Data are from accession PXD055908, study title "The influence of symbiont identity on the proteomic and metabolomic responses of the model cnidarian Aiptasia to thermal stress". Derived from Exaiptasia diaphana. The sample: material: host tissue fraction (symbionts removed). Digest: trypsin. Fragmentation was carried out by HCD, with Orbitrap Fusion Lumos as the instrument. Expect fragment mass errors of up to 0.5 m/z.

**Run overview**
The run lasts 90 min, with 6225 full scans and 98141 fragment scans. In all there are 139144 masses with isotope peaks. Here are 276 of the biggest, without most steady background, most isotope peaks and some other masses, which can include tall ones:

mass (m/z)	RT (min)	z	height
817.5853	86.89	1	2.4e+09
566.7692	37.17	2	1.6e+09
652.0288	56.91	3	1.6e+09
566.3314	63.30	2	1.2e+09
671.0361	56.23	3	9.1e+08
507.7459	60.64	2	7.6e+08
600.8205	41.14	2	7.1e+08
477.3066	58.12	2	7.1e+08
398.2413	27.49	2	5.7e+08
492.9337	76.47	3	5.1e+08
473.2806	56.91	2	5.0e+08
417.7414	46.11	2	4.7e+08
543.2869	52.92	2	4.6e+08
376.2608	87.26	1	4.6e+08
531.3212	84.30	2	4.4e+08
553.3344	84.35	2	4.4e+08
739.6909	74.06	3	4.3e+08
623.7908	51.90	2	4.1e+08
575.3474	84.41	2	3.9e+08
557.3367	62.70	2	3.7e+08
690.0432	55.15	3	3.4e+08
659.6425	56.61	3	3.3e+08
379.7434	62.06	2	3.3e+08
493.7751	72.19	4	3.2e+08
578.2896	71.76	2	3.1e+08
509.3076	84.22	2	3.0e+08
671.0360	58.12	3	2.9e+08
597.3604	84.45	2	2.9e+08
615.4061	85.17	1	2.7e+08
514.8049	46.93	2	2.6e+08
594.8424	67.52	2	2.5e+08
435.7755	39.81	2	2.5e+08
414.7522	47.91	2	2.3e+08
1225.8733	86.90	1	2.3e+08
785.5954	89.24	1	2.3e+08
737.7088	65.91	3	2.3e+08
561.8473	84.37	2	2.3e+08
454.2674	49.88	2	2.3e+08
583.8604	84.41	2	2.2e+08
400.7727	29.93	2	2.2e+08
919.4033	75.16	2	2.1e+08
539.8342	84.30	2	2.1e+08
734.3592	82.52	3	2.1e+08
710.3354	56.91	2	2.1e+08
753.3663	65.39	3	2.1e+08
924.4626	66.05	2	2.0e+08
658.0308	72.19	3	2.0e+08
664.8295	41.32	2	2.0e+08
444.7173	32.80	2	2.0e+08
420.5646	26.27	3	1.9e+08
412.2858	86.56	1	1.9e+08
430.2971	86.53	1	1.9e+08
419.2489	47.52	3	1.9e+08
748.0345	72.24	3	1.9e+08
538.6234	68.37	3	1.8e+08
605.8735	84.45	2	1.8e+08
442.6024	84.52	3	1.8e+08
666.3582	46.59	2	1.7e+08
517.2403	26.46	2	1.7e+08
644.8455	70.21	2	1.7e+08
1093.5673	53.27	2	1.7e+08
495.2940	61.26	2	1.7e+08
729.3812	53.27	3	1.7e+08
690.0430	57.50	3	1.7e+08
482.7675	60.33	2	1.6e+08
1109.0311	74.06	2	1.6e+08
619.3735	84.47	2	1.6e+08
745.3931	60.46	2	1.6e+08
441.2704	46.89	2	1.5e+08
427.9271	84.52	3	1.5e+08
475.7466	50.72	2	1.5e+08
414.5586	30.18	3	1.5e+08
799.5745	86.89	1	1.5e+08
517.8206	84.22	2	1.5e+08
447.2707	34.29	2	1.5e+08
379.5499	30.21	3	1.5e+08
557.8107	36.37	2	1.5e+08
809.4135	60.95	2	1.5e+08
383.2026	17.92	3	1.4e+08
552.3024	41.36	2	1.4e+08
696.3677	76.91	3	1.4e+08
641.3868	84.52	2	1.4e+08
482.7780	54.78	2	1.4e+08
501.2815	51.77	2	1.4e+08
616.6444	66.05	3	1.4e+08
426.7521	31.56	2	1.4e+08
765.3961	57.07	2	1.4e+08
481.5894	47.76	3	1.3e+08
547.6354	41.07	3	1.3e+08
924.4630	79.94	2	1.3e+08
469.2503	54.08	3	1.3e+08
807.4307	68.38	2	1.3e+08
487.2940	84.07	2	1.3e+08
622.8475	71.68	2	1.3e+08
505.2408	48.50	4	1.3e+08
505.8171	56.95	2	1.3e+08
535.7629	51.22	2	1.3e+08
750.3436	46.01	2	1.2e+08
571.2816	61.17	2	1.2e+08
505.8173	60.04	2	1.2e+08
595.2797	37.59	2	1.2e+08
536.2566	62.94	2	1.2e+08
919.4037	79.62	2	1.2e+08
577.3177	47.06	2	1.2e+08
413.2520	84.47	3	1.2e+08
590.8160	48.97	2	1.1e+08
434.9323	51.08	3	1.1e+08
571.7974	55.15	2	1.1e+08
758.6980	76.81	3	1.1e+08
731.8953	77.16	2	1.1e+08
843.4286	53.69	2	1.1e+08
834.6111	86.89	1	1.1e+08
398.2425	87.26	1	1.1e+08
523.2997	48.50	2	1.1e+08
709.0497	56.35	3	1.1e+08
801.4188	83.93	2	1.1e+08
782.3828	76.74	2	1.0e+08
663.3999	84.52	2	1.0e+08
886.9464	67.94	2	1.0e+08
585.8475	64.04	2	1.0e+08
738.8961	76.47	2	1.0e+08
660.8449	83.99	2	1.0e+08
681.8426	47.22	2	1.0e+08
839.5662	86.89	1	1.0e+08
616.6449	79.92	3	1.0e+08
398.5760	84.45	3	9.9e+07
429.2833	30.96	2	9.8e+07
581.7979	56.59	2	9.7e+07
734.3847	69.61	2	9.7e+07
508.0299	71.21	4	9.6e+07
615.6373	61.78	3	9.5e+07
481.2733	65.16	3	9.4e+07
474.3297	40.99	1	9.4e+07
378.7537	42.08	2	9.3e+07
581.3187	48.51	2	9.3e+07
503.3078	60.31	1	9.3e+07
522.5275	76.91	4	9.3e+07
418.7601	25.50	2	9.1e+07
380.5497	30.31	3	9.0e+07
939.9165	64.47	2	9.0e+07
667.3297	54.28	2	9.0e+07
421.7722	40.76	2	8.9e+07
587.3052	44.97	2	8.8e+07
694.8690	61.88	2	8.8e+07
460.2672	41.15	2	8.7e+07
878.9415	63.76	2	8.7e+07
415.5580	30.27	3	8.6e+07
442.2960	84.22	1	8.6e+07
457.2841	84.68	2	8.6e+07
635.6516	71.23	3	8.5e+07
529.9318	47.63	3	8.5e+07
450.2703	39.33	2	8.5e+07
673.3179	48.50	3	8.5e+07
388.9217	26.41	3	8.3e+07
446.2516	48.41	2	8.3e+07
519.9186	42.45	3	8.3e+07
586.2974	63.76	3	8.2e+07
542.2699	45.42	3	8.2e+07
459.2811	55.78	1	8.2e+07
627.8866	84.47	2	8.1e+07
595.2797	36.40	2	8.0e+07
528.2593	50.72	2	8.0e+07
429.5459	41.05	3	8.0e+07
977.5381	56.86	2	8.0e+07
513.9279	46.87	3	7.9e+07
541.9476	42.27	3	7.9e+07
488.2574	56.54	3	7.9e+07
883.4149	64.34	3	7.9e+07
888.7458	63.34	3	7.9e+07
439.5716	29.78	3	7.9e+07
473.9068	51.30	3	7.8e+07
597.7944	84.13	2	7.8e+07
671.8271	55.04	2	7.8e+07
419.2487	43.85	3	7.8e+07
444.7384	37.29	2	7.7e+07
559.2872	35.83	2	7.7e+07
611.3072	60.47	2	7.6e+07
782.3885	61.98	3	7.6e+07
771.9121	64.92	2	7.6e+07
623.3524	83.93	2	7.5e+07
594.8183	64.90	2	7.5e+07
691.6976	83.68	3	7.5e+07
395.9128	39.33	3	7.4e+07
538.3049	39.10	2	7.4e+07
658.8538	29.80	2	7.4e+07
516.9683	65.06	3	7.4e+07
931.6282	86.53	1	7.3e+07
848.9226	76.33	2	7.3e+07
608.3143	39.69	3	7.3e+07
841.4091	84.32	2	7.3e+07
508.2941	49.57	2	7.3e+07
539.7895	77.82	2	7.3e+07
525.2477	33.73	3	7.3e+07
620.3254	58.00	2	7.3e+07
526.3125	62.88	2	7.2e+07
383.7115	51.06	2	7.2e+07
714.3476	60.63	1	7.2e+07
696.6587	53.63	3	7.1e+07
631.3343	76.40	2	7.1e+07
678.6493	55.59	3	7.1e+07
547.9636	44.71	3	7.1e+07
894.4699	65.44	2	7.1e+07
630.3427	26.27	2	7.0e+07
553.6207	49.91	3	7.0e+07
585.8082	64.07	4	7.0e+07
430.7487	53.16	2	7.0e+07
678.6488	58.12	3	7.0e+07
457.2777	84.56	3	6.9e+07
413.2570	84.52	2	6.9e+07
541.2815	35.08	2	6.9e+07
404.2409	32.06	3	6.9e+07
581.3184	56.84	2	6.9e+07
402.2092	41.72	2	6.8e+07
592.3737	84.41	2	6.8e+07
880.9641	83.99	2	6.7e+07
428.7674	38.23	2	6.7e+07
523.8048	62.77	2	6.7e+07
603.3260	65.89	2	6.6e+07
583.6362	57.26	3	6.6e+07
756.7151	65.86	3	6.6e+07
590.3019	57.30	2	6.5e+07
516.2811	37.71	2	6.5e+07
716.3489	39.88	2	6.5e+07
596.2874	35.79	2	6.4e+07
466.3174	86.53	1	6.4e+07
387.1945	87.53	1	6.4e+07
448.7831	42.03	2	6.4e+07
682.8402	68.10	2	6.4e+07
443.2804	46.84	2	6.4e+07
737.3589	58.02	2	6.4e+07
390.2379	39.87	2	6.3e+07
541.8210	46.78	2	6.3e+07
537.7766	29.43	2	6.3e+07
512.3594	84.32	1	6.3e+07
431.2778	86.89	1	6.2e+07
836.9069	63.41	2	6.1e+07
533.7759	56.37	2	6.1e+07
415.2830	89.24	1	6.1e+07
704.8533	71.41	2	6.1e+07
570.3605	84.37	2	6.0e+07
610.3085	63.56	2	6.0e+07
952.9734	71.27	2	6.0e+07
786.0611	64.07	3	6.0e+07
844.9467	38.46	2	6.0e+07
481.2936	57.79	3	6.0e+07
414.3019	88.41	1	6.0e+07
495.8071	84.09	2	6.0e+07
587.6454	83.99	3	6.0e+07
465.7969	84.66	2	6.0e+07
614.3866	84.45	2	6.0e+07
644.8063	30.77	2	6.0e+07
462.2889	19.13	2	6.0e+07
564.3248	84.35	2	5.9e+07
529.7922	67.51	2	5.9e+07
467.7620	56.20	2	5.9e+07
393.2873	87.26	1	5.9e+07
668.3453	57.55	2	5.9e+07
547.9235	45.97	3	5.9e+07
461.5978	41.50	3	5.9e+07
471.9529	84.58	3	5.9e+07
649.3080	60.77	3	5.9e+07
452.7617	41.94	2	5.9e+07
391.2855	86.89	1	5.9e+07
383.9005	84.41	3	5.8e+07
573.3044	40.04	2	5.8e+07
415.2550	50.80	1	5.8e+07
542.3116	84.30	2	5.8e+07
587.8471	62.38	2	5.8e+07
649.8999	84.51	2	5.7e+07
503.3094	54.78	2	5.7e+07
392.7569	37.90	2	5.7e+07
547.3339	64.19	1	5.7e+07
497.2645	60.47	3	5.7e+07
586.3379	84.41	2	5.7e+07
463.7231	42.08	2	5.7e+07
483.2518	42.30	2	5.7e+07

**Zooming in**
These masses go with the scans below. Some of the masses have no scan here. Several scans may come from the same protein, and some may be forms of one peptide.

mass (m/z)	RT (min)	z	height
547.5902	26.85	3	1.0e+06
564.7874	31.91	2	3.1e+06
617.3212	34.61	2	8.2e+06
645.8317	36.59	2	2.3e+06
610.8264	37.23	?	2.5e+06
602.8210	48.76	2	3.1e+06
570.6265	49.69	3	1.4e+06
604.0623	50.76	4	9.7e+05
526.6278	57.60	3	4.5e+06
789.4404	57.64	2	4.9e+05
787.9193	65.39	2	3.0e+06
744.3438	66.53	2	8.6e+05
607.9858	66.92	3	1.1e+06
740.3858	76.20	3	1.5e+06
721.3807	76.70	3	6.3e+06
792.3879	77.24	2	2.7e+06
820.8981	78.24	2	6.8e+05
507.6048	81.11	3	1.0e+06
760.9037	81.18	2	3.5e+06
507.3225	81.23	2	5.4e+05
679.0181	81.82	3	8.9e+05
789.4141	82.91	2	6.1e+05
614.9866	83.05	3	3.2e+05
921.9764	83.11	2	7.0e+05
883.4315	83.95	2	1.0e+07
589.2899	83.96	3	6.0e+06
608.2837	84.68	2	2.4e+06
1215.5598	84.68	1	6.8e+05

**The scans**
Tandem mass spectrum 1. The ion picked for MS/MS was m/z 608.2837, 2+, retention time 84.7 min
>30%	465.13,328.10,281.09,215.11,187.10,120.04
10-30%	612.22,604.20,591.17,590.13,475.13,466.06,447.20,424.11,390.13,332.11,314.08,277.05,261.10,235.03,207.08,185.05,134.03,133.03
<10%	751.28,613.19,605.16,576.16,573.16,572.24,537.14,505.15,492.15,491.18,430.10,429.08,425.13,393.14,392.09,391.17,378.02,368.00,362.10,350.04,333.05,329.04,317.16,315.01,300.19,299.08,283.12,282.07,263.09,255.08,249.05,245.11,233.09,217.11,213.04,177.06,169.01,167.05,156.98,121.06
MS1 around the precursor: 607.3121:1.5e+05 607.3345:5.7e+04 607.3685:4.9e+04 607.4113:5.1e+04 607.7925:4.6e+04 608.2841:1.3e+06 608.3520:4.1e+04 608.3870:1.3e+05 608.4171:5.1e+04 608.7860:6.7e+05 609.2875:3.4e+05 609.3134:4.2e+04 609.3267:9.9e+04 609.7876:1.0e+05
Hits:
  DVIFEFPSFD: 0.99
Protein: 40S ribosomal protein S7 (A0A913X1W5)
Identified fragments:
| m/z | ion |
|---|---|
| 120.04 | imm(F) |
| 134.03 | y1 |
| 187.10 | a2 |
| 215.11 | b2 |
| 263.09 | y2-H2O |
| 281.09 | y2 |
| 300.19 | a3 |
| 328.10 | b3 |
| 350.04 | y3-H2O |
| 368.00 | y3 |
| 447.20 | a4 |
| 465.13 | y4 |
| 466.06 | y4 13C |
| 475.13 | b4 |
| 604.20 | b5 |
| 605.16 | b5 13C |
| 612.22 | y5 |
| 613.19 | y5 13C |
| 751.28 | b6 |

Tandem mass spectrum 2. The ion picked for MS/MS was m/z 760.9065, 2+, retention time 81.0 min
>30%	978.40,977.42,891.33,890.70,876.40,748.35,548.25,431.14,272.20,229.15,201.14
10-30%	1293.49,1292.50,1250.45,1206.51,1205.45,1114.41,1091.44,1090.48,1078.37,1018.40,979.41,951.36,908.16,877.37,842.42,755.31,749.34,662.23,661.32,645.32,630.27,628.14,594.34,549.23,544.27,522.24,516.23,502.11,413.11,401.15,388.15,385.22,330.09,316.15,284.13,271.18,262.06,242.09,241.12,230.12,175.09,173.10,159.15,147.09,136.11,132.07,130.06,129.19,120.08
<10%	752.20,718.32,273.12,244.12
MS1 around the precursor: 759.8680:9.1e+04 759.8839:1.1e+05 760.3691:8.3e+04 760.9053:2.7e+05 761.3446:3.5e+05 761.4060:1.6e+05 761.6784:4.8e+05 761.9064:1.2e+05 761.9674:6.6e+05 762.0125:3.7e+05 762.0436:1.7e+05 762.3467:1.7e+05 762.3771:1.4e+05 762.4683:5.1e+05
Hits:
  DISDITQSIYIPR: 0.99
Protein: H(+)-transporting two-sector ATPase (A0A913Y134)
Identified fragments:
| m/z | ion |
|---|---|
| 136.11 | imm(Y) |
| 175.09 | y1 |
| 201.14 | a2 |
| 229.15 | b2 |
| 272.20 | y2 |
| 316.15 | b3 |
| 385.22 | y3 |
| 413.11 | b4-H2O |
| 431.14 | b4 |
| 516.23 | a5 |
| 544.27 | b5 |
| 548.25 | y4 |
| 549.23 | y4 13C |
| 645.32 | b6 |
| 661.32 | y5 |
| 662.23 | y5 13C |
| 748.35 | y6 |
| 749.34 | y6 13C |
| 755.31 | b7-H2O |
| 876.40 | y7 |
| 877.37 | y7 13C |
| 977.42 | y8 |
| 978.40 | y8 13C |
| 1090.48 | y9 |
| 1091.44 | y9 13C |
| 1205.45 | y10 |
| 1206.51 | y10 13C |
| 1292.50 | y11 |
| 1293.49 | y11 13C |

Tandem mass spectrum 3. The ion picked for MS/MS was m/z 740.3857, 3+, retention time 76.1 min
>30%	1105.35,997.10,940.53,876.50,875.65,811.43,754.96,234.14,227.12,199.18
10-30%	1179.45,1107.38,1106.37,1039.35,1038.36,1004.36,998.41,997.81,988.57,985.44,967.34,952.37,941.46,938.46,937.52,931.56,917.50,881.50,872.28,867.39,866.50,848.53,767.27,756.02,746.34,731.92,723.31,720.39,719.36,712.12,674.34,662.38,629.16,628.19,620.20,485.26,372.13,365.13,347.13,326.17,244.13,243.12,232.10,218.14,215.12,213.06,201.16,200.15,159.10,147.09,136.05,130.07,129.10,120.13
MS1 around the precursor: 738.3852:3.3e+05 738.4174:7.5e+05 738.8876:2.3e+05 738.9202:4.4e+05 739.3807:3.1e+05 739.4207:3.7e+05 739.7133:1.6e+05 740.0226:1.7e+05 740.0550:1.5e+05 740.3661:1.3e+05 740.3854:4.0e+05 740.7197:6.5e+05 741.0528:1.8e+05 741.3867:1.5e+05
Hits:
  LILEEIANSGH(+57.02)LNTYEFAK: 0.70
  something else: 0.30
Protein: phenylalanine--tRNA ligase (A0A913Y7Z2), if the peptide is right
Identified fragments:
| m/z | ion |
|---|---|
| 120.13 | imm(F) |
| 129.10 | y1-H2O |
| 136.05 | imm(Y) |
| 147.09 | y1 |
| 199.18 | a2 |
| 218.14 | y2 |
| 227.12 | b2 |
| 365.13 | y3 |
| 662.38 | y11^2 |
| 674.34 | b12^2 |
| 719.36 | y12^2 |
| 754.96 | y13^2 |
| 811.43 | y14^2 |
| 872.28 | y7 |
| 875.65 | y15^2 |
| 940.53 | y16^2 |
| 985.44 | y8 |
| 997.10 | y17^2 |
| 1179.45 | y9 |

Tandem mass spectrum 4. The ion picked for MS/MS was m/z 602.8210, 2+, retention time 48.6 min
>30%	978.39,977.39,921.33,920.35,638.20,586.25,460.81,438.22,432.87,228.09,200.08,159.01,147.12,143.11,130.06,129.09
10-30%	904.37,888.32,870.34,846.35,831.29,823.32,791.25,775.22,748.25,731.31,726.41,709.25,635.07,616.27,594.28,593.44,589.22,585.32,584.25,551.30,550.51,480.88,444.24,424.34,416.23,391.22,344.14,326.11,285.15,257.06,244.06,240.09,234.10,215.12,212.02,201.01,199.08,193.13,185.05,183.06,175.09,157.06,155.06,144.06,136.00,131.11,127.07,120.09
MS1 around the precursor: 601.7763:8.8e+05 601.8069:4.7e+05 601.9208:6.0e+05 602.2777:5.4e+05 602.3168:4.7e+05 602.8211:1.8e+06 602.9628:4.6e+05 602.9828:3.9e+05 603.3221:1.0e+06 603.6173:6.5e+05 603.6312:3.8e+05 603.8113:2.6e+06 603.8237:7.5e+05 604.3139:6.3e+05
Hits:
  NLGPNASIGFSK: 0.99
Protein: phenylalanine--tRNA ligase (A0A913Y7Z2)
Identified fragments:
| m/z | ion |
|---|---|
| 120.09 | imm(F) |
| 129.09 | y1-H2O |
| 147.12 | y1 |
| 200.08 | a2 |
| 228.09 | b2 |
| 234.10 | y2 |
| 257.06 | a3 |
| 285.15 | b3 |
| 438.22 | y4 |
| 460.81 | y9^2 |
| 551.30 | y5 |
| 638.20 | y6 |
| 709.25 | y7 |
| 823.32 | y8 |
| 920.35 | y9 |
| 921.33 | y9 13C |
| 977.39 | y10 |
| 978.39 | y10 13C |

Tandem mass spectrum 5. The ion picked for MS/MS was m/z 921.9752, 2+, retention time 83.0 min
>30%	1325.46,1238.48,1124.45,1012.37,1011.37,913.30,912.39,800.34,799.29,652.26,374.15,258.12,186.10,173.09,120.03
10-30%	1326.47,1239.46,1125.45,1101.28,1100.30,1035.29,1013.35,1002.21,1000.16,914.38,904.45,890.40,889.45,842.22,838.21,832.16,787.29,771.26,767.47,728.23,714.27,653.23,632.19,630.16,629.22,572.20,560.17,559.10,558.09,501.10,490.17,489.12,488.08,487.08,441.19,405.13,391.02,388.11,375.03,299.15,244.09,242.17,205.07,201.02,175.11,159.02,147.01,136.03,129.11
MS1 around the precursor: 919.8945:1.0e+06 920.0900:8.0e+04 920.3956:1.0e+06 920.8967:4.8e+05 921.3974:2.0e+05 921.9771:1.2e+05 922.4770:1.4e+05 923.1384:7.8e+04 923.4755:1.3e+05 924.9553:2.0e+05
Hits:
  TVGM(+15.99)LSNIVLFYDQAR: 0.99
Protein: H(+)-transporting two-sector ATPase (A0A913Y134)
Identified fragments:
| m/z | ion |
|---|---|
| 120.03 | imm(F) |
| 136.03 | imm(Y) |
| 173.09 | a2 |
| 175.11 | y1 |
| 201.02 | b2 |
| 258.12 | b3 |
| 374.15 | y3 |
| 405.13 | b4 |
| 489.12 | y4 |
| 652.26 | y5 |
| 653.23 | y5 13C |
| 799.29 | y6 |
| 800.34 | y6 13C |
| 912.39 | y7 |
| 1011.37 | y8 |
| 1012.37 | y8 13C |
| 1124.45 | y9 |
| 1125.45 | y9 13C |
| 1238.48 | y10 |
| 1239.46 | y10 13C |
| 1325.46 | y11 |
| 1326.47 | y11 13C |

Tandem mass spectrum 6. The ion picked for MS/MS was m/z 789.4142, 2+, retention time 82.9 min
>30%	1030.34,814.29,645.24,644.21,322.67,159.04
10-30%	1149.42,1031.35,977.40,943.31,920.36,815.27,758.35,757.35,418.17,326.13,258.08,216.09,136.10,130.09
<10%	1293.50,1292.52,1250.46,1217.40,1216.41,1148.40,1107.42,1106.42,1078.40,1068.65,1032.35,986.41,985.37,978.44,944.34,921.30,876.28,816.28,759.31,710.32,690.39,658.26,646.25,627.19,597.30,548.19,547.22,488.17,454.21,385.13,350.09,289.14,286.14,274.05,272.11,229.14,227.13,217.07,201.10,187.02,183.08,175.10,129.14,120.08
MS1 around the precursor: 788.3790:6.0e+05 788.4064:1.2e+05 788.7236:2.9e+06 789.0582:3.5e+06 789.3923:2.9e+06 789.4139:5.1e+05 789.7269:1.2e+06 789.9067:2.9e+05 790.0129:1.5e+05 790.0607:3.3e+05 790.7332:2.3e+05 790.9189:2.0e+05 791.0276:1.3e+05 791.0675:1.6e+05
Hits:
  (+57.02)-DISDITQSIYIPR: 0.30
  D(+57.02)ISDITQSIYIPR: 0.25
  DISD(+57.02)ITQSIYIPR: 0.15
  something else: 0.30
Same sequence; the site is what is uncertain.
Protein: H(+)-transporting two-sector ATPase (A0A913Y134), if the peptide is right
Identified fragments under the best match:
| m/z | ion |
|---|---|
| 136.10 | imm(Y) |
| 175.10 | y1 |
| 258.08 | a2 |
| 272.11 | y2 |
| 286.14 | b2 |
| 385.13 | y3 |
| 488.17 | b4 |
| 644.21 | y5-NH3 |
| 645.24 | y5-NH3 13C |
| 876.28 | y7 |
| 977.40 | y8 |
| 978.44 | y8 13C |
| 1030.34 | b9 |
| 1031.35 | b9 13C |
| 1292.52 | y11 |
| 1293.50 | y11 13C |

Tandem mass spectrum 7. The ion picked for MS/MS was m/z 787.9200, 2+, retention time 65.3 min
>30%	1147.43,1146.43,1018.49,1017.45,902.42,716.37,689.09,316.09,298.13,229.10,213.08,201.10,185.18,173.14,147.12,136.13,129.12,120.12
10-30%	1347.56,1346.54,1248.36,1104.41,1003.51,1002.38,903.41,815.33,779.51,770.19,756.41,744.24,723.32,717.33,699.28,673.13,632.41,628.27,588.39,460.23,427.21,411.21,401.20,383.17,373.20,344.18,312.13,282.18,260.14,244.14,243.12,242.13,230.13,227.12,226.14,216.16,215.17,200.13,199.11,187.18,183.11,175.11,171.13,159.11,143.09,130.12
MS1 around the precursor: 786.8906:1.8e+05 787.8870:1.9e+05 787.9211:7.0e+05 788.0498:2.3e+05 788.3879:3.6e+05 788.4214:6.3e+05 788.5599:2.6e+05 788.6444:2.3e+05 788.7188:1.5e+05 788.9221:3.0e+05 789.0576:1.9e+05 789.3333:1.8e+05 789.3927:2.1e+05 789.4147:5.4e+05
Hits:
  VESIEDSVQQSLIK: 0.99
Protein: phenylalanine--tRNA ligase (A0A913Y7Z2)
Identified fragments:
| m/z | ion |
|---|---|
| 129.12 | y1-H2O |
| 147.12 | y1 |
| 201.10 | a2 |
| 229.10 | b2 |
| 242.13 | y2-H2O |
| 243.12 | y2-NH3 |
| 260.14 | y2 |
| 298.13 | b3-H2O |
| 316.09 | b3 |
| 373.20 | y3 |
| 401.20 | a4 |
| 411.21 | b4-H2O |
| 460.23 | y4 |
| 588.39 | y5 |
| 673.13 | b6 |
| 699.28 | y6-NH3 |
| 716.37 | y6 |
| 717.33 | y6 13C |
| 815.33 | y7 |
| 902.42 | y8 |
| 903.41 | y8 13C |
| 1017.45 | y9 |
| 1018.49 | y9 13C |
| 1146.43 | y10 |
| 1147.43 | y10 13C |
| 1346.54 | y12 |
| 1347.56 | y12 13C |

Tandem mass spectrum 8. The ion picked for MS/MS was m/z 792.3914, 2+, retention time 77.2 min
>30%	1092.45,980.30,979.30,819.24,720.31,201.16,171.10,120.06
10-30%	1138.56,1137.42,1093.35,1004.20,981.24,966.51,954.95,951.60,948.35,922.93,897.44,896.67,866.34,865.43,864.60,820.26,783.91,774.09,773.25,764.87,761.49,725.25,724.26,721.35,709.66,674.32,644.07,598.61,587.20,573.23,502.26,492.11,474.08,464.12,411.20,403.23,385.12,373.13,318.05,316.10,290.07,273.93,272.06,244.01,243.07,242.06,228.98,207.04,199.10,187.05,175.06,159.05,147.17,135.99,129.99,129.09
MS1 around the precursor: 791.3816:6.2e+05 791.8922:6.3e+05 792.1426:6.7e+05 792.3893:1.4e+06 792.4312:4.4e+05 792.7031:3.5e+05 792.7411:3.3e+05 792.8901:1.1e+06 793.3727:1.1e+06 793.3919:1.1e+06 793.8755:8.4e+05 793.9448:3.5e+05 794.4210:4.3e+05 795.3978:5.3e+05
Hits:
  TGEGFLC(+57.02)VFAVNNR: 0.90
Protein: small monomeric GTPase (A0A913X460)
Identified fragments:
| m/z | ion |
|---|---|
| 120.06 | imm(F) |
| 159.05 | b2 |
| 175.06 | y1 |
| 272.06 | y2-NH3 |
| 385.12 | y3-H2O |
| 403.23 | y3 |
| 464.12 | a5 |
| 474.08 | b5-H2O |
| 492.11 | b5 |
| 502.26 | y4 |
| 573.23 | y5 |
| 587.20 | b6-H2O |
| 720.31 | y6 |
| 721.35 | y6 13C |
| 819.24 | y7 |
| 820.26 | y7 13C |
| 979.30 | y8 |
| 980.30 | y8 13C |
| 1092.45 | y9 |
| 1093.35 | y9 13C |

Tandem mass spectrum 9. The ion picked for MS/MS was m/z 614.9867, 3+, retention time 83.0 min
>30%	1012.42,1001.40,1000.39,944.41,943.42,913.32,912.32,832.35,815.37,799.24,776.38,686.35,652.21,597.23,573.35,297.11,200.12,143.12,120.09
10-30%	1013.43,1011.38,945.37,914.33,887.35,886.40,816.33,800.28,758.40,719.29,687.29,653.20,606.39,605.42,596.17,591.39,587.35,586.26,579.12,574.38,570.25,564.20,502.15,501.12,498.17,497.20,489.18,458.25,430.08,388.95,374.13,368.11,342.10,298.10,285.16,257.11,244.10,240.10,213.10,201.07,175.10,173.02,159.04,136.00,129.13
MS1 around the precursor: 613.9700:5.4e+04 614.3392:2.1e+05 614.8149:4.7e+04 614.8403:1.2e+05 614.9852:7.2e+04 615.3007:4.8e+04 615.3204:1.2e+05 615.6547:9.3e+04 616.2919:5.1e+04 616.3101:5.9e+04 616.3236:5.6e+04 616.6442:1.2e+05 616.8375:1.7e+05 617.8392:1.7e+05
Same neutral mass as scan 5, at another charge and at about the same time. Shared peaks include that scan's y1, y3, y4, y5, y7 and y8.
Hits:
  TVGM(+15.99)LSNIVLFYDQAR: 0.99
Protein: H(+)-transporting two-sector ATPase (A0A913Y134)
Identified fragments:
| m/z | ion |
|---|---|
| 120.09 | imm(F) |
| 136.00 | imm(Y) |
| 173.02 | a2 |
| 175.10 | y1 |
| 240.10 | b3-H2O |
| 374.13 | y3 |
| 489.18 | y4 |
| 587.35 | b11-H2O^2 or b6-H2O |
| 596.17 | b11^2 |
| 652.21 | y5 |
| 653.20 | y5 13C |
| 719.29 | b7 |
| 799.24 | y6 or b14^2 |
| 832.35 | b8 |
| 912.32 | y7 |
| 913.32 | y7 13C |
| 1011.38 | y8 |

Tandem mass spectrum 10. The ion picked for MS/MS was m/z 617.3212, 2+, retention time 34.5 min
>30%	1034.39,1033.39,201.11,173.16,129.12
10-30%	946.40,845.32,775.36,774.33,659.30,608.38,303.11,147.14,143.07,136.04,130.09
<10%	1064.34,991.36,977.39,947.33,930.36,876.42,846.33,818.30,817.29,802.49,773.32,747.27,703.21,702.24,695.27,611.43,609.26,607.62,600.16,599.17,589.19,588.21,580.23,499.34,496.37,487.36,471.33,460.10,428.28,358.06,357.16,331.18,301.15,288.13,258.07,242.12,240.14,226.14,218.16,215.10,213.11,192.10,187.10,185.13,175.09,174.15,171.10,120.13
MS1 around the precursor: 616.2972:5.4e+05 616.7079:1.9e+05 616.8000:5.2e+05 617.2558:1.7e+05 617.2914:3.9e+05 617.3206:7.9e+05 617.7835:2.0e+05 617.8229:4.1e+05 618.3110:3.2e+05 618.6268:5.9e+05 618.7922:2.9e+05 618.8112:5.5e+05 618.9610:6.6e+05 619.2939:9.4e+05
Hits:
  TVSTADAQELAK: 0.99
Protein: small monomeric GTPase (A0A913X460)
Identified fragments:
| m/z | ion |
|---|---|
| 129.12 | y1-H2O |
| 147.14 | y1 |
| 173.16 | a2 |
| 201.11 | b2 |
| 218.16 | y2 |
| 288.13 | b3 |
| 331.18 | y3 |
| 588.21 | y5 |
| 608.38 | p-H2O^2 |
| 659.30 | y6 |
| 774.33 | y7 or b8 |
| 845.32 | y8 |
| 846.33 | y8 13C |
| 946.40 | y9 |
| 947.33 | y9 13C |
| 1033.39 | y10 |
| 1034.39 | y10 13C |

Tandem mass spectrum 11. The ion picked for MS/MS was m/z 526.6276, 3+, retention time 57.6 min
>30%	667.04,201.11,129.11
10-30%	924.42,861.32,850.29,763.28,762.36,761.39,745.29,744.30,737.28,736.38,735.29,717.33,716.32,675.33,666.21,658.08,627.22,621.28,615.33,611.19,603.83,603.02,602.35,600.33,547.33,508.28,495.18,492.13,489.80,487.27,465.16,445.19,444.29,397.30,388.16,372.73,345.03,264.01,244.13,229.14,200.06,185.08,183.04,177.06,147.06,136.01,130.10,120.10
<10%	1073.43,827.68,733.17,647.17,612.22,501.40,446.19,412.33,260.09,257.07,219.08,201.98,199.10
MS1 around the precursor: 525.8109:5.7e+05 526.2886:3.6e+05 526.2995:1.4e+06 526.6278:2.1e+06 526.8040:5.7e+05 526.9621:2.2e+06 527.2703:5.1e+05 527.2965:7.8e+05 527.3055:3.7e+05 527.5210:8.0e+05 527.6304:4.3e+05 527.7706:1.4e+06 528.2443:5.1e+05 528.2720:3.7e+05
Hits:
  DLQQDHQLIVGAIK: 0.99
Protein: phenylalanine--tRNA ligase (A0A913Y7Z2)
Identified fragments:
| m/z | ion |
|---|---|
| 129.11 | y1-H2O |
| 147.06 | y1 |
| 201.11 | a2 |
| 229.14 | b2 |
| 260.09 | y2 |
| 388.16 | y4 |
| 487.27 | y5 |
| 489.80 | b8^2 or y9^2 |
| 547.33 | y10^2 |
| 600.33 | y6 or b5 |
| 611.19 | y11^2 |
| 675.33 | y12^2 |
| 716.32 | b13^2 |

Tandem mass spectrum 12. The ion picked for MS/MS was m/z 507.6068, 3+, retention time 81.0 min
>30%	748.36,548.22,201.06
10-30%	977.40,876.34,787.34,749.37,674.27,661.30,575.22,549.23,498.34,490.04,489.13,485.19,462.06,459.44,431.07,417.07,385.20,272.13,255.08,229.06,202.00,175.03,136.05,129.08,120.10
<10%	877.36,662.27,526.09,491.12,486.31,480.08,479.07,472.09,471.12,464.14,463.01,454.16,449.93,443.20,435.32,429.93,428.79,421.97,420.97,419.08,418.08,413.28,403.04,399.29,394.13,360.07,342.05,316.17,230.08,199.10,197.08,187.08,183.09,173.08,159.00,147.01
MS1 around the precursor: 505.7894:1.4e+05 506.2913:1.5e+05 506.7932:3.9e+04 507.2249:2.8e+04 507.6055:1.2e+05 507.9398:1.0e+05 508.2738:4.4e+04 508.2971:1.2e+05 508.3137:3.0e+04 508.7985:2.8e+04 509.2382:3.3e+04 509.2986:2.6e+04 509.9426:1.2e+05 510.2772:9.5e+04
The same neutral mass as scan 2, at another charge and at about the same time. Recurring here: that scan's y1, y2, y3, y4, y5, y6, y7 and y8.
Hits:
  DISDITQSIYIPR: 0.99
Protein: H(+)-transporting two-sector ATPase (A0A913Y134)
Identified fragments:
| m/z | ion |
|---|---|
| 136.05 | imm(Y) |
| 175.03 | y1 |
| 201.06 | a2 |
| 229.06 | b2 |
| 255.08 | y2-NH3 |
| 272.13 | y2 |
| 316.17 | b3 |
| 385.20 | y3 |
| 431.07 | b4 |
| 489.13 | y8^2 |
| 526.09 | b5-H2O |
| 548.22 | y4 |
| 549.23 | y4 13C |
| 661.30 | y5 |
| 662.27 | y5 13C |
| 674.27 | b12^2 |
| 748.36 | y6 |
| 749.37 | y6 13C |
| 876.34 | y7 |
| 877.36 | y7 13C |
| 977.40 | y8 |

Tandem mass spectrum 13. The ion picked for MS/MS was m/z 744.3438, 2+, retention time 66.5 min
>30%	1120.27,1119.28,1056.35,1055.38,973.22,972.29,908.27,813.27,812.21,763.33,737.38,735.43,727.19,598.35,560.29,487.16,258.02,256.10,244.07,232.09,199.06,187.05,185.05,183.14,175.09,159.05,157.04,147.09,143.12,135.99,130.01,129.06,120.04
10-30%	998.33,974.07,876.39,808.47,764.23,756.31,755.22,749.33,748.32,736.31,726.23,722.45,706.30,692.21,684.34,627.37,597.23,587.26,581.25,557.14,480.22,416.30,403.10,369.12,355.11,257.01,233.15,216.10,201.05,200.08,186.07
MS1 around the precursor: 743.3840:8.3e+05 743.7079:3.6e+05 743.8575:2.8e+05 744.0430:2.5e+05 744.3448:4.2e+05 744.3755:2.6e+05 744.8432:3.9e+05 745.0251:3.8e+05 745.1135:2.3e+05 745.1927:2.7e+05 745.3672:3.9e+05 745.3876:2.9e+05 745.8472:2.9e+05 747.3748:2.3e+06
Hits:
  AIALFC(+57.02)GM(+15.99)NFDGR: 0.99
Protein: RRM domain-containing protein (A0A913X6Z0)
Identified fragments:
| m/z | ion |
|---|---|
| 120.04 | imm(F) |
| 157.04 | a2 |
| 175.09 | y1 |
| 185.05 | b2 |
| 232.09 | y2 |
| 256.10 | b3 |
| 369.12 | b4 |
| 487.16 | y8^2 |
| 560.29 | y9^2 |
| 735.43 | p-H2O^2 |
| 755.22 | y6 |
| 812.21 | y7 |
| 972.29 | y8 |
| 973.22 | y8 13C |
| 1119.28 | y9 |
| 1120.27 | y9 13C |

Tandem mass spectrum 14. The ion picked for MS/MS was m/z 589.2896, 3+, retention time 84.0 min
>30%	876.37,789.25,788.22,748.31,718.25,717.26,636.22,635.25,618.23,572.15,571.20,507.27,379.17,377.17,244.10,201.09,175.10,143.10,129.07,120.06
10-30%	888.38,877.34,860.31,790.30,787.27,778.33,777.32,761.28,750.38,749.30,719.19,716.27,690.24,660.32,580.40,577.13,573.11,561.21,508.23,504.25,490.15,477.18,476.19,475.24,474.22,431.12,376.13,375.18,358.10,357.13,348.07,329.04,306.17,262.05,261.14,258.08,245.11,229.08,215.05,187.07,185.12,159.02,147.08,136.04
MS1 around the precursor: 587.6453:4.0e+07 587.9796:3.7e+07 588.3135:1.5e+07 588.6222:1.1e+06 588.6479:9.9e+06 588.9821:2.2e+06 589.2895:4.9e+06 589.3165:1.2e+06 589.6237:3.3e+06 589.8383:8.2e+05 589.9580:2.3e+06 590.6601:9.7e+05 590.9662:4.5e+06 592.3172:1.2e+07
Hits:
  ADFNELAEQIQQGFR: 0.99
Protein: H(+)-transporting two-sector ATPase (A0A913Y134)
Identified fragments:
| m/z | ion |
|---|---|
| 120.06 | imm(F) |
| 159.02 | a2 |
| 175.10 | y1 |
| 187.07 | b2 |
| 306.17 | a3 |
| 379.17 | y3 |
| 431.12 | b4-NH3 |
| 490.15 | y4-NH3 |
| 507.27 | y4 |
| 508.23 | y4 13C |
| 577.13 | b5 |
| 635.25 | y5 |
| 636.22 | y5 13C |
| 660.32 | y11^2 |
| 690.24 | b6 |
| 717.26 | y12^2 |
| 748.31 | y6 |
| 749.30 | y6 13C |
| 761.28 | b7 |
| 787.27 | b14-H2O^2 |
| 876.37 | y7 |
| 877.34 | y7 13C |

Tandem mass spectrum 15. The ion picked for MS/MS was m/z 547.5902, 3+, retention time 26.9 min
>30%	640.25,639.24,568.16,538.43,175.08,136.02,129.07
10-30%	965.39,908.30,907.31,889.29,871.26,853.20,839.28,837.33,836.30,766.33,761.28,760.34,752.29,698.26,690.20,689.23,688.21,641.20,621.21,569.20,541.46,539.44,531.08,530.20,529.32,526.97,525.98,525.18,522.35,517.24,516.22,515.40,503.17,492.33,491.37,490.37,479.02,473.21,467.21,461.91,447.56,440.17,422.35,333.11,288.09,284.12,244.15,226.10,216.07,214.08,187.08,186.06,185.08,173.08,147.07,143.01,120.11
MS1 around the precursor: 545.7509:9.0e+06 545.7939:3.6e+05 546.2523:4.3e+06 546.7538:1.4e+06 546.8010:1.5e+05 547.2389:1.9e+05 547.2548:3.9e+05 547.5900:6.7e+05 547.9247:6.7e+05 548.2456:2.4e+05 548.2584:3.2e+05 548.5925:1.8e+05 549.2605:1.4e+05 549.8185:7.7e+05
Hits: unassigned

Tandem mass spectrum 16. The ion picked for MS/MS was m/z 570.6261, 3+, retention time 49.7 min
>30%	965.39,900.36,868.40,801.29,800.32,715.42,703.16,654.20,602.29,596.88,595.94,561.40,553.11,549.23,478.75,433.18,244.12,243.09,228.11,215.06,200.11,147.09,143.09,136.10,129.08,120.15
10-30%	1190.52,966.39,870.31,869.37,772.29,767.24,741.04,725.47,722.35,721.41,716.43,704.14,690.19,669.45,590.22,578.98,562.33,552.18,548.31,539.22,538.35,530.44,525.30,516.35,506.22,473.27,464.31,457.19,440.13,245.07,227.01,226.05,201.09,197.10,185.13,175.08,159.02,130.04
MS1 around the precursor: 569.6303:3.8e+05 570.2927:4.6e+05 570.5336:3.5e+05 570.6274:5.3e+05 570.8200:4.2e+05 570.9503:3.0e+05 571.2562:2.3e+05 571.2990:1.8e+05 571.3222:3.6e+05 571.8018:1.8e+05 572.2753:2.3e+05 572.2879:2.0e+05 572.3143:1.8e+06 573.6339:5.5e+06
Hits:
  LEEM(+15.99)PQSYIEAVKR selected as M+1: 0.99
Protein: phenylalanine--tRNA ligase (A0A913Y7Z2)
Identified fragments:
| m/z | ion |
|---|---|
| 136.10 | imm(Y) |
| 175.08 | y1 |
| 215.06 | a2 |
| 243.09 | b2 |
| 440.13 | y7^2 |
| 473.27 | y4 |
| 538.35 | y9-H2O^2 |
| 595.94 | y10^2 |
| 602.29 | y5 |
| 654.20 | b11^2 |
| 669.45 | y11^2 |
| 715.42 | y6 |
| 965.39 | y8 |
| 966.39 | y8 13C |
| 1190.52 | y10 |

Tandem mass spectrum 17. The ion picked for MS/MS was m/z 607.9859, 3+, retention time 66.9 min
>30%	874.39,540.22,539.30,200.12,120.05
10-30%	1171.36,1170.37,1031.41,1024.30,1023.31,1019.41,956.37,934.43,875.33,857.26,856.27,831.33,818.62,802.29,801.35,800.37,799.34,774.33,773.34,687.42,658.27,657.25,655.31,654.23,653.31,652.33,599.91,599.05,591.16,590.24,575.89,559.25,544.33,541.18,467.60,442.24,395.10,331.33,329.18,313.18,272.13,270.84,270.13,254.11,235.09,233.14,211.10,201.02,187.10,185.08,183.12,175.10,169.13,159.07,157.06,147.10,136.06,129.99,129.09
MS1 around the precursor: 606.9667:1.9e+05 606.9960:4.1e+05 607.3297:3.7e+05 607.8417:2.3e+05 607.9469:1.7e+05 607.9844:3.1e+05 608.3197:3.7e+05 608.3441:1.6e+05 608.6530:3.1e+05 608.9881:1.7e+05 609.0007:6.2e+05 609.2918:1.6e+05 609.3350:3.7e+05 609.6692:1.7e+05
Hits:
  VSDEKVDSYFLPLGPR: 0.99
Protein: 3-hydroxyisobutyryl-CoA hydrolase, mitochondrial (A0A913YCX3)
Identified fragments:
| m/z | ion |
|---|---|
| 120.05 | imm(F) |
| 136.06 | imm(Y) |
| 157.06 | y1-H2O |
| 159.07 | a2 |
| 175.10 | y1 |
| 187.10 | b2 |
| 254.11 | y2-H2O |
| 270.13 | y5^2 |
| 272.13 | y2 |
| 329.18 | y3 |
| 442.24 | y4 |
| 539.30 | y5 |
| 540.22 | y5 13C |
| 559.25 | b5 |
| 652.33 | y6 |
| 653.31 | y6 13C |
| 773.34 | b7 |
| 799.34 | y7 |
| 818.62 | y14^2 |

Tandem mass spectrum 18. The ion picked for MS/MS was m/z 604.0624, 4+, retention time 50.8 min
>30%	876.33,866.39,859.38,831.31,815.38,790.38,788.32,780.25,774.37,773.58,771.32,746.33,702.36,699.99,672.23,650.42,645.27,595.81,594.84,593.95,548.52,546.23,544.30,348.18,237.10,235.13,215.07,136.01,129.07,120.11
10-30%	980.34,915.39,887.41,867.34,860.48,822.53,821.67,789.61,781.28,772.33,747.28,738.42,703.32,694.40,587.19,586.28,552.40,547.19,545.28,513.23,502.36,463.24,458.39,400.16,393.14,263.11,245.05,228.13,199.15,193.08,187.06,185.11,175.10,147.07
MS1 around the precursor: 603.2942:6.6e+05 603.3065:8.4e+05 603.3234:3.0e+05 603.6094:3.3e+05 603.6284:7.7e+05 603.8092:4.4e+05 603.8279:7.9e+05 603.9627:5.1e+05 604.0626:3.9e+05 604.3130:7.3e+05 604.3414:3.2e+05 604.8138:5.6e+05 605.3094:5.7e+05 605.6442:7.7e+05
Hits:
  VKDAEEVPM(+15.99)VLVGNKC(+57.02)DLPQR: 0.99
Protein: small monomeric GTPase (A0A913X460)
Identified fragments:
| m/z | ion |
|---|---|
| 175.10 | y1 |
| 228.13 | b2 |
| 400.16 | y3 |
| 513.23 | y4 |
| 548.52 | y14^3 |
| 593.95 | y10^2 |
| 650.42 | y11^2 |
| 672.23 | b6 or b18^3 |
| 699.99 | y12^2 |
| 771.32 | b7 |
| 772.33 | b7 13C |
| 773.58 | y13^2 |
| 788.32 | y6 |

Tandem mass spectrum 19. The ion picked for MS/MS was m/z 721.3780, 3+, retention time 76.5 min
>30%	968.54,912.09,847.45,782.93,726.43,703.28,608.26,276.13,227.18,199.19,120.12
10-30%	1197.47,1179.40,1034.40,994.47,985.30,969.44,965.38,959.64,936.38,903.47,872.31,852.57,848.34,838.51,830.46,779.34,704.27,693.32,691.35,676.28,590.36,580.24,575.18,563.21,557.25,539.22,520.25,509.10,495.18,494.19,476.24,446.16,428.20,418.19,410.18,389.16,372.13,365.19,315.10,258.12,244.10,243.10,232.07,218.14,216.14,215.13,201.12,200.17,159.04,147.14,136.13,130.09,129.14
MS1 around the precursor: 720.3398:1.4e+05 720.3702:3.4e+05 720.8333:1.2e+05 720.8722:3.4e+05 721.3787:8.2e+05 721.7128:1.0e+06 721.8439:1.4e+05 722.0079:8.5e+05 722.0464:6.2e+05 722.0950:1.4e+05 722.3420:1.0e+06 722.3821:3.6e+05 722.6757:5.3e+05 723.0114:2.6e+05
Hits:
  LILEEIANSGHLNTYEFAK: 0.99
Protein: phenylalanine--tRNA ligase (A0A913Y7Z2)
Identified fragments:
| m/z | ion |
|---|---|
| 120.12 | imm(F) |
| 129.14 | y1-H2O |
| 136.13 | imm(Y) |
| 147.14 | y1 |
| 199.19 | a2 |
| 218.14 | y2 |
| 227.18 | b2 |
| 365.19 | y3 |
| 476.24 | y4-H2O |
| 494.19 | y4 |
| 590.36 | y10^2 |
| 608.26 | y16^3 |
| 703.28 | b13^2 |
| 726.43 | y13^2 |
| 782.93 | y14^2 |
| 847.45 | y15^2 |
| 872.31 | y7 |
| 912.09 | y16^2 |
| 968.54 | y17^2 |
| 1179.40 | y10 |

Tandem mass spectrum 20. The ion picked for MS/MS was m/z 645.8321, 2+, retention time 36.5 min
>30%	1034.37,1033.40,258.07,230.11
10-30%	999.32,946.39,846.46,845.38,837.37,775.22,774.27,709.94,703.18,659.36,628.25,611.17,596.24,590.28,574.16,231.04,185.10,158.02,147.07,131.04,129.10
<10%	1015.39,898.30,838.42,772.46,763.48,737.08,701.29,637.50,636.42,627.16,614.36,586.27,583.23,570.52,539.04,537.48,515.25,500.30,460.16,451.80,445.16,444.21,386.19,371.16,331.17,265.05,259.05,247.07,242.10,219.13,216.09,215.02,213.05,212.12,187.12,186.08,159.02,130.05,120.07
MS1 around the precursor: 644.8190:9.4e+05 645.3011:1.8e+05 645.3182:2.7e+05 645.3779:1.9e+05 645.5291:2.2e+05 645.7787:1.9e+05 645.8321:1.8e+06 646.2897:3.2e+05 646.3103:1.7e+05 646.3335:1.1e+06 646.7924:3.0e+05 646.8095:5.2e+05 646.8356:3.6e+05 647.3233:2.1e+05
Compared with scan 10, this peptide measures about 57.02 Da heavier. Shared peaks include that scan's y1, y3, y6, y8, y9 and y10. Moved by the same mass: scan 10's b2 to 258.07.
Hits:
  (+57.02)-TVSTADAQELAK: 0.75
  something else: 0.25
Protein: small monomeric GTPase (A0A913X460), if the peptide is right
Identified fragments:
| m/z | ion |
|---|---|
| 129.10 | y1-H2O |
| 131.04 | a1 |
| 147.07 | y1 |
| 159.02 | b1 |
| 230.11 | a2 |
| 258.07 | b2 |
| 331.17 | y3 |
| 460.16 | y4 |
| 659.36 | y6 |
| 703.18 | b7 |
| 774.27 | y7 |
| 775.22 | y7 13C |
| 845.38 | y8 |
| 846.46 | y8 13C |
| 946.39 | y9 |
| 1015.39 | y10-H2O |
| 1033.40 | y10 |
| 1034.37 | y10 13C |

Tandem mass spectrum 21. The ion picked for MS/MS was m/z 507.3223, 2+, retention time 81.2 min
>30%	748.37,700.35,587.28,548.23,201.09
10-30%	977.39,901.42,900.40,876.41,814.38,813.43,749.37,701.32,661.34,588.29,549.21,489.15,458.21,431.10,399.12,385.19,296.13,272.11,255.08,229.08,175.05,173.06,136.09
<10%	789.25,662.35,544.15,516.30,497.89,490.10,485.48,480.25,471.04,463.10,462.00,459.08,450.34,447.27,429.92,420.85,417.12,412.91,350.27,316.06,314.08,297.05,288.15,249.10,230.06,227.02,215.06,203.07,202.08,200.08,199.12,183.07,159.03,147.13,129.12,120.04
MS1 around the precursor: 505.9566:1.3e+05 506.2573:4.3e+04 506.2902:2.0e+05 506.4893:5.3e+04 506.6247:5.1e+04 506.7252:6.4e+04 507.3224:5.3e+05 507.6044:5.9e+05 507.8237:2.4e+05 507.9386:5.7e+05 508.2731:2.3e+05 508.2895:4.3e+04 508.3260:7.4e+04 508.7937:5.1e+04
Hits:
  LSILEGLLR: 0.95
Protein: FAS1 domain-containing protein (A0A913XPP1)
Identified fragments:
| m/z | ion |
|---|---|
| 173.06 | a2 |
| 175.05 | y1 |
| 183.07 | b2-H2O |
| 201.09 | b2 |
| 288.15 | y2 |
| 296.13 | b3-H2O |
| 314.08 | b3 |
| 458.21 | y4 |
| 459.08 | y4 13C |
| 587.28 | y5 |
| 588.29 | y5 13C |
| 700.35 | y6 |
| 701.32 | y6 13C |
| 813.43 | y7 |
| 814.38 | y7 13C |
| 900.40 | y8 |
| 901.42 | y8 13C |

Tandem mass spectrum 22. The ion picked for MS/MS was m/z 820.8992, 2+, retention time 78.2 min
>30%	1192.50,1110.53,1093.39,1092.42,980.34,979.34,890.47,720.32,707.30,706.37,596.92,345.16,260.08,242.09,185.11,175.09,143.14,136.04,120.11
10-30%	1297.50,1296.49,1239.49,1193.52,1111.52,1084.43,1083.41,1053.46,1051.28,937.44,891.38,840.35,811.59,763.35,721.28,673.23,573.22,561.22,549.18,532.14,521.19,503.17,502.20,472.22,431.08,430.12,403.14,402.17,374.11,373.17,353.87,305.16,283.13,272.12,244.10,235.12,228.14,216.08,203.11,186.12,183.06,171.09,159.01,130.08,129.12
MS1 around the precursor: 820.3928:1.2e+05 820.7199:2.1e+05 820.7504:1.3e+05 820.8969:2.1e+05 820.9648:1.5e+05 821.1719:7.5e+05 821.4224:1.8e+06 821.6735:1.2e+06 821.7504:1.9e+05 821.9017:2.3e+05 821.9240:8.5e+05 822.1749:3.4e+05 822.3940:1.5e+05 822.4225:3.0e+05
Relative to scan 8, this peptide measures about 57.02 Da heavier. Recurring here: that scan's y1, y4, y5, y6, y8 and y9. Shifted by that mass: scan 8's b2 to 216.08, b5 to 549.18.
Hits:
  (+57.02)-TGEGFLC(+57.02)VFAVNNR: 0.80
  TGE(+57.02)GFLC(+57.02)VFAVNNR: 0.05
  something else: 0.15
Same sequence; the site is what is uncertain.
Protein: small monomeric GTPase (A0A913X460)
Identified fragments under the best match:
| m/z | ion |
|---|---|
| 120.11 | imm(F) |
| 159.01 | b1 |
| 175.09 | y1 |
| 216.08 | b2 |
| 272.12 | y2-NH3 |
| 345.16 | b3 |
| 402.17 | b4 |
| 502.20 | y4 |
| 521.19 | a5 |
| 549.18 | b5 |
| 573.22 | y5 |
| 720.32 | y6 |
| 721.28 | y6 13C |
| 979.34 | y8 |
| 980.34 | y8 13C |
| 1092.42 | y9 |
| 1093.39 | y9 13C |
| 1239.49 | y10 |
| 1296.49 | y11 |
| 1297.50 | y11 13C |

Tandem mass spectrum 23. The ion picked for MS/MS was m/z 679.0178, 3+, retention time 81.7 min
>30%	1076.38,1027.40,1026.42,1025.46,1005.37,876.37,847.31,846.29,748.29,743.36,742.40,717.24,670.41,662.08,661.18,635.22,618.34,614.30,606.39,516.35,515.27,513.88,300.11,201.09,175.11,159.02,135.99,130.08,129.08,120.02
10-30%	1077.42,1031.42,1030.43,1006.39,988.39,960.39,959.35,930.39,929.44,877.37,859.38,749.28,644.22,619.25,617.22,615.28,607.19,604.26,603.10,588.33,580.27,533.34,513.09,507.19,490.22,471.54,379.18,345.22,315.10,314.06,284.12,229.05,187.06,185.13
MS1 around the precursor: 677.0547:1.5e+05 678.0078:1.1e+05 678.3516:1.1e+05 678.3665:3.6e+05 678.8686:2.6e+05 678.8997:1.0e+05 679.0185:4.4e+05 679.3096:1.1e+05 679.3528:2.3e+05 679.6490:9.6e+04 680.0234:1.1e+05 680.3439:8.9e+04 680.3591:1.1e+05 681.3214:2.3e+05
Against scan 14, the neutral mass is about 269.18 Da heavier. The peaks in common include scan 14's y1, y3, y4, y5, y6 and y7. Moved by the same mass: that scan's b5 to 846.29 (b7 here), b6 to 959.35 (b8 here), b7 to 1030.43 (b9 here).
Hits:
  IRADFNELAEQIQQGFR: 0.99
Protein: H(+)-transporting two-sector ATPase (A0A913Y134)
Identified fragments:
| m/z | ion |
|---|---|
| 120.02 | imm(F) |
| 135.99 | b2^2 |
| 175.11 | y1 |
| 229.05 | b4^2 |
| 379.18 | y3 |
| 490.22 | y4-NH3 |
| 507.19 | y4 |
| 580.27 | b10^2 |
| 603.10 | b5 |
| 617.22 | y5-H2O |
| 635.22 | y5 |
| 644.22 | b11^2 |
| 717.24 | b6 |
| 748.29 | y6 |
| 749.28 | y6 13C |
| 846.29 | b7 |
| 847.31 | b7 13C |
| 859.38 | y7-NH3 |
| 876.37 | y7 |
| 877.37 | y7 13C |
| 959.35 | b8 |
| 960.39 | b8 13C |
| 988.39 | y8-NH3 |
| 1005.37 | y8 |
| 1006.39 | y8 13C |
| 1030.43 | b9 |
| 1076.38 | y9 |
| 1077.42 | y9 13C |

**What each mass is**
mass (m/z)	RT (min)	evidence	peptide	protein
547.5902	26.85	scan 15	unknown	-
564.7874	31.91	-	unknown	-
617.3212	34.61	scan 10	TVSTADAQELAK	small monomeric GTPase (A0A913X460)
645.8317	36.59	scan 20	(+57.02)-TVSTADAQELAK (uncertain)	small monomeric GTPase (A0A913X460), if the peptide is right
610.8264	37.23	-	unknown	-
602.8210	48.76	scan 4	NLGPNASIGFSK	phenylalanine--tRNA ligase (A0A913Y7Z2)
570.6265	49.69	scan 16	LEEM(+15.99)PQSYIEAVKR selected as M+1	phenylalanine--tRNA ligase (A0A913Y7Z2)
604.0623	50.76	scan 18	VKDAEEVPM(+15.99)VLVGNKC(+57.02)DLPQR	small monomeric GTPase (A0A913X460)
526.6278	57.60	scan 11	DLQQDHQLIVGAIK	phenylalanine--tRNA ligase (A0A913Y7Z2)
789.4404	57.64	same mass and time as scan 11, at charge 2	DLQQDHQLIVGAIK	phenylalanine--tRNA ligase (A0A913Y7Z2)
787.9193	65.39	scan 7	VESIEDSVQQSLIK	phenylalanine--tRNA ligase (A0A913Y7Z2)
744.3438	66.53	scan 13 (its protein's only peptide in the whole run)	AIALFC(+57.02)GM(+15.99)NFDGR	RRM domain-containing protein (A0A913X6Z0) (rests on one peptide)
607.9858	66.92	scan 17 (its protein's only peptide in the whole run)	VSDEKVDSYFLPLGPR	3-hydroxyisobutyryl-CoA hydrolase, mitochondrial (A0A913YCX3) (rests on one peptide)
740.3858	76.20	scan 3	LILEEIANSGH(+57.02)LNTYEFAK (uncertain)	phenylalanine--tRNA ligase (A0A913Y7Z2), if the peptide is right
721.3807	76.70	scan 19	LILEEIANSGHLNTYEFAK	phenylalanine--tRNA ligase (A0A913Y7Z2)
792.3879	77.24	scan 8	TGEGFLC(+57.02)VFAVNNR	small monomeric GTPase (A0A913X460)
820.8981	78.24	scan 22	(+57.02)-TGEGFLC(+57.02)VFAVNNR (site uncertain)	small monomeric GTPase (A0A913X460)
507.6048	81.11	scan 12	DISDITQSIYIPR	H(+)-transporting two-sector ATPase (A0A913Y134)
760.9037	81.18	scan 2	DISDITQSIYIPR	H(+)-transporting two-sector ATPase (A0A913Y134)
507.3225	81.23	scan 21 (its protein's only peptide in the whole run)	LSILEGLLR	FAS1 domain-containing protein (A0A913XPP1) (rests on one peptide)
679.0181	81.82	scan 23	IRADFNELAEQIQQGFR	H(+)-transporting two-sector ATPase (A0A913Y134)
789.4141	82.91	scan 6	(+57.02)-DISDITQSIYIPR (only a guess)	H(+)-transporting two-sector ATPase (A0A913Y134), if the peptide is right
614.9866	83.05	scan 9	TVGM(+15.99)LSNIVLFYDQAR	H(+)-transporting two-sector ATPase (A0A913Y134)
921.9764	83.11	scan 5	TVGM(+15.99)LSNIVLFYDQAR	H(+)-transporting two-sector ATPase (A0A913Y134)
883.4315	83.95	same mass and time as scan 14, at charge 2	ADFNELAEQIQQGFR	H(+)-transporting two-sector ATPase (A0A913Y134)
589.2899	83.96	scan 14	ADFNELAEQIQQGFR	H(+)-transporting two-sector ATPase (A0A913Y134)
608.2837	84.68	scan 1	DVIFEFPSFD	40S ribosomal protein S7 (A0A913X1W5)
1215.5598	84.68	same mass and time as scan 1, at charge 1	DVIFEFPSFD	40S ribosomal protein S7 (A0A913X1W5)

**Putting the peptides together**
- Scans 2, 5, 9, 12, 14 and 23: 4 peptides of H(+)-transporting two-sector ATPase (A0A913Y134). These scans cover residues 113-125, 541-556 and 601-617 of its 621 residues. Scan 6 may belong here too.
- Scans 4, 7, 11, 16 and 19: 5 peptides of phenylalanine--tRNA ligase (A0A913Y7Z2). These scans cover residues 9-41, 95-106, 129-142 and 287-300 of its 498 residues. Scan 3 may belong here too.
- Scans 8, 10, 18 and 22: 3 peptides of small monomeric GTPase (A0A913X460). These scans cover residues 74-87 and 103-135 of its 185 residues. Scan 20 may belong here too.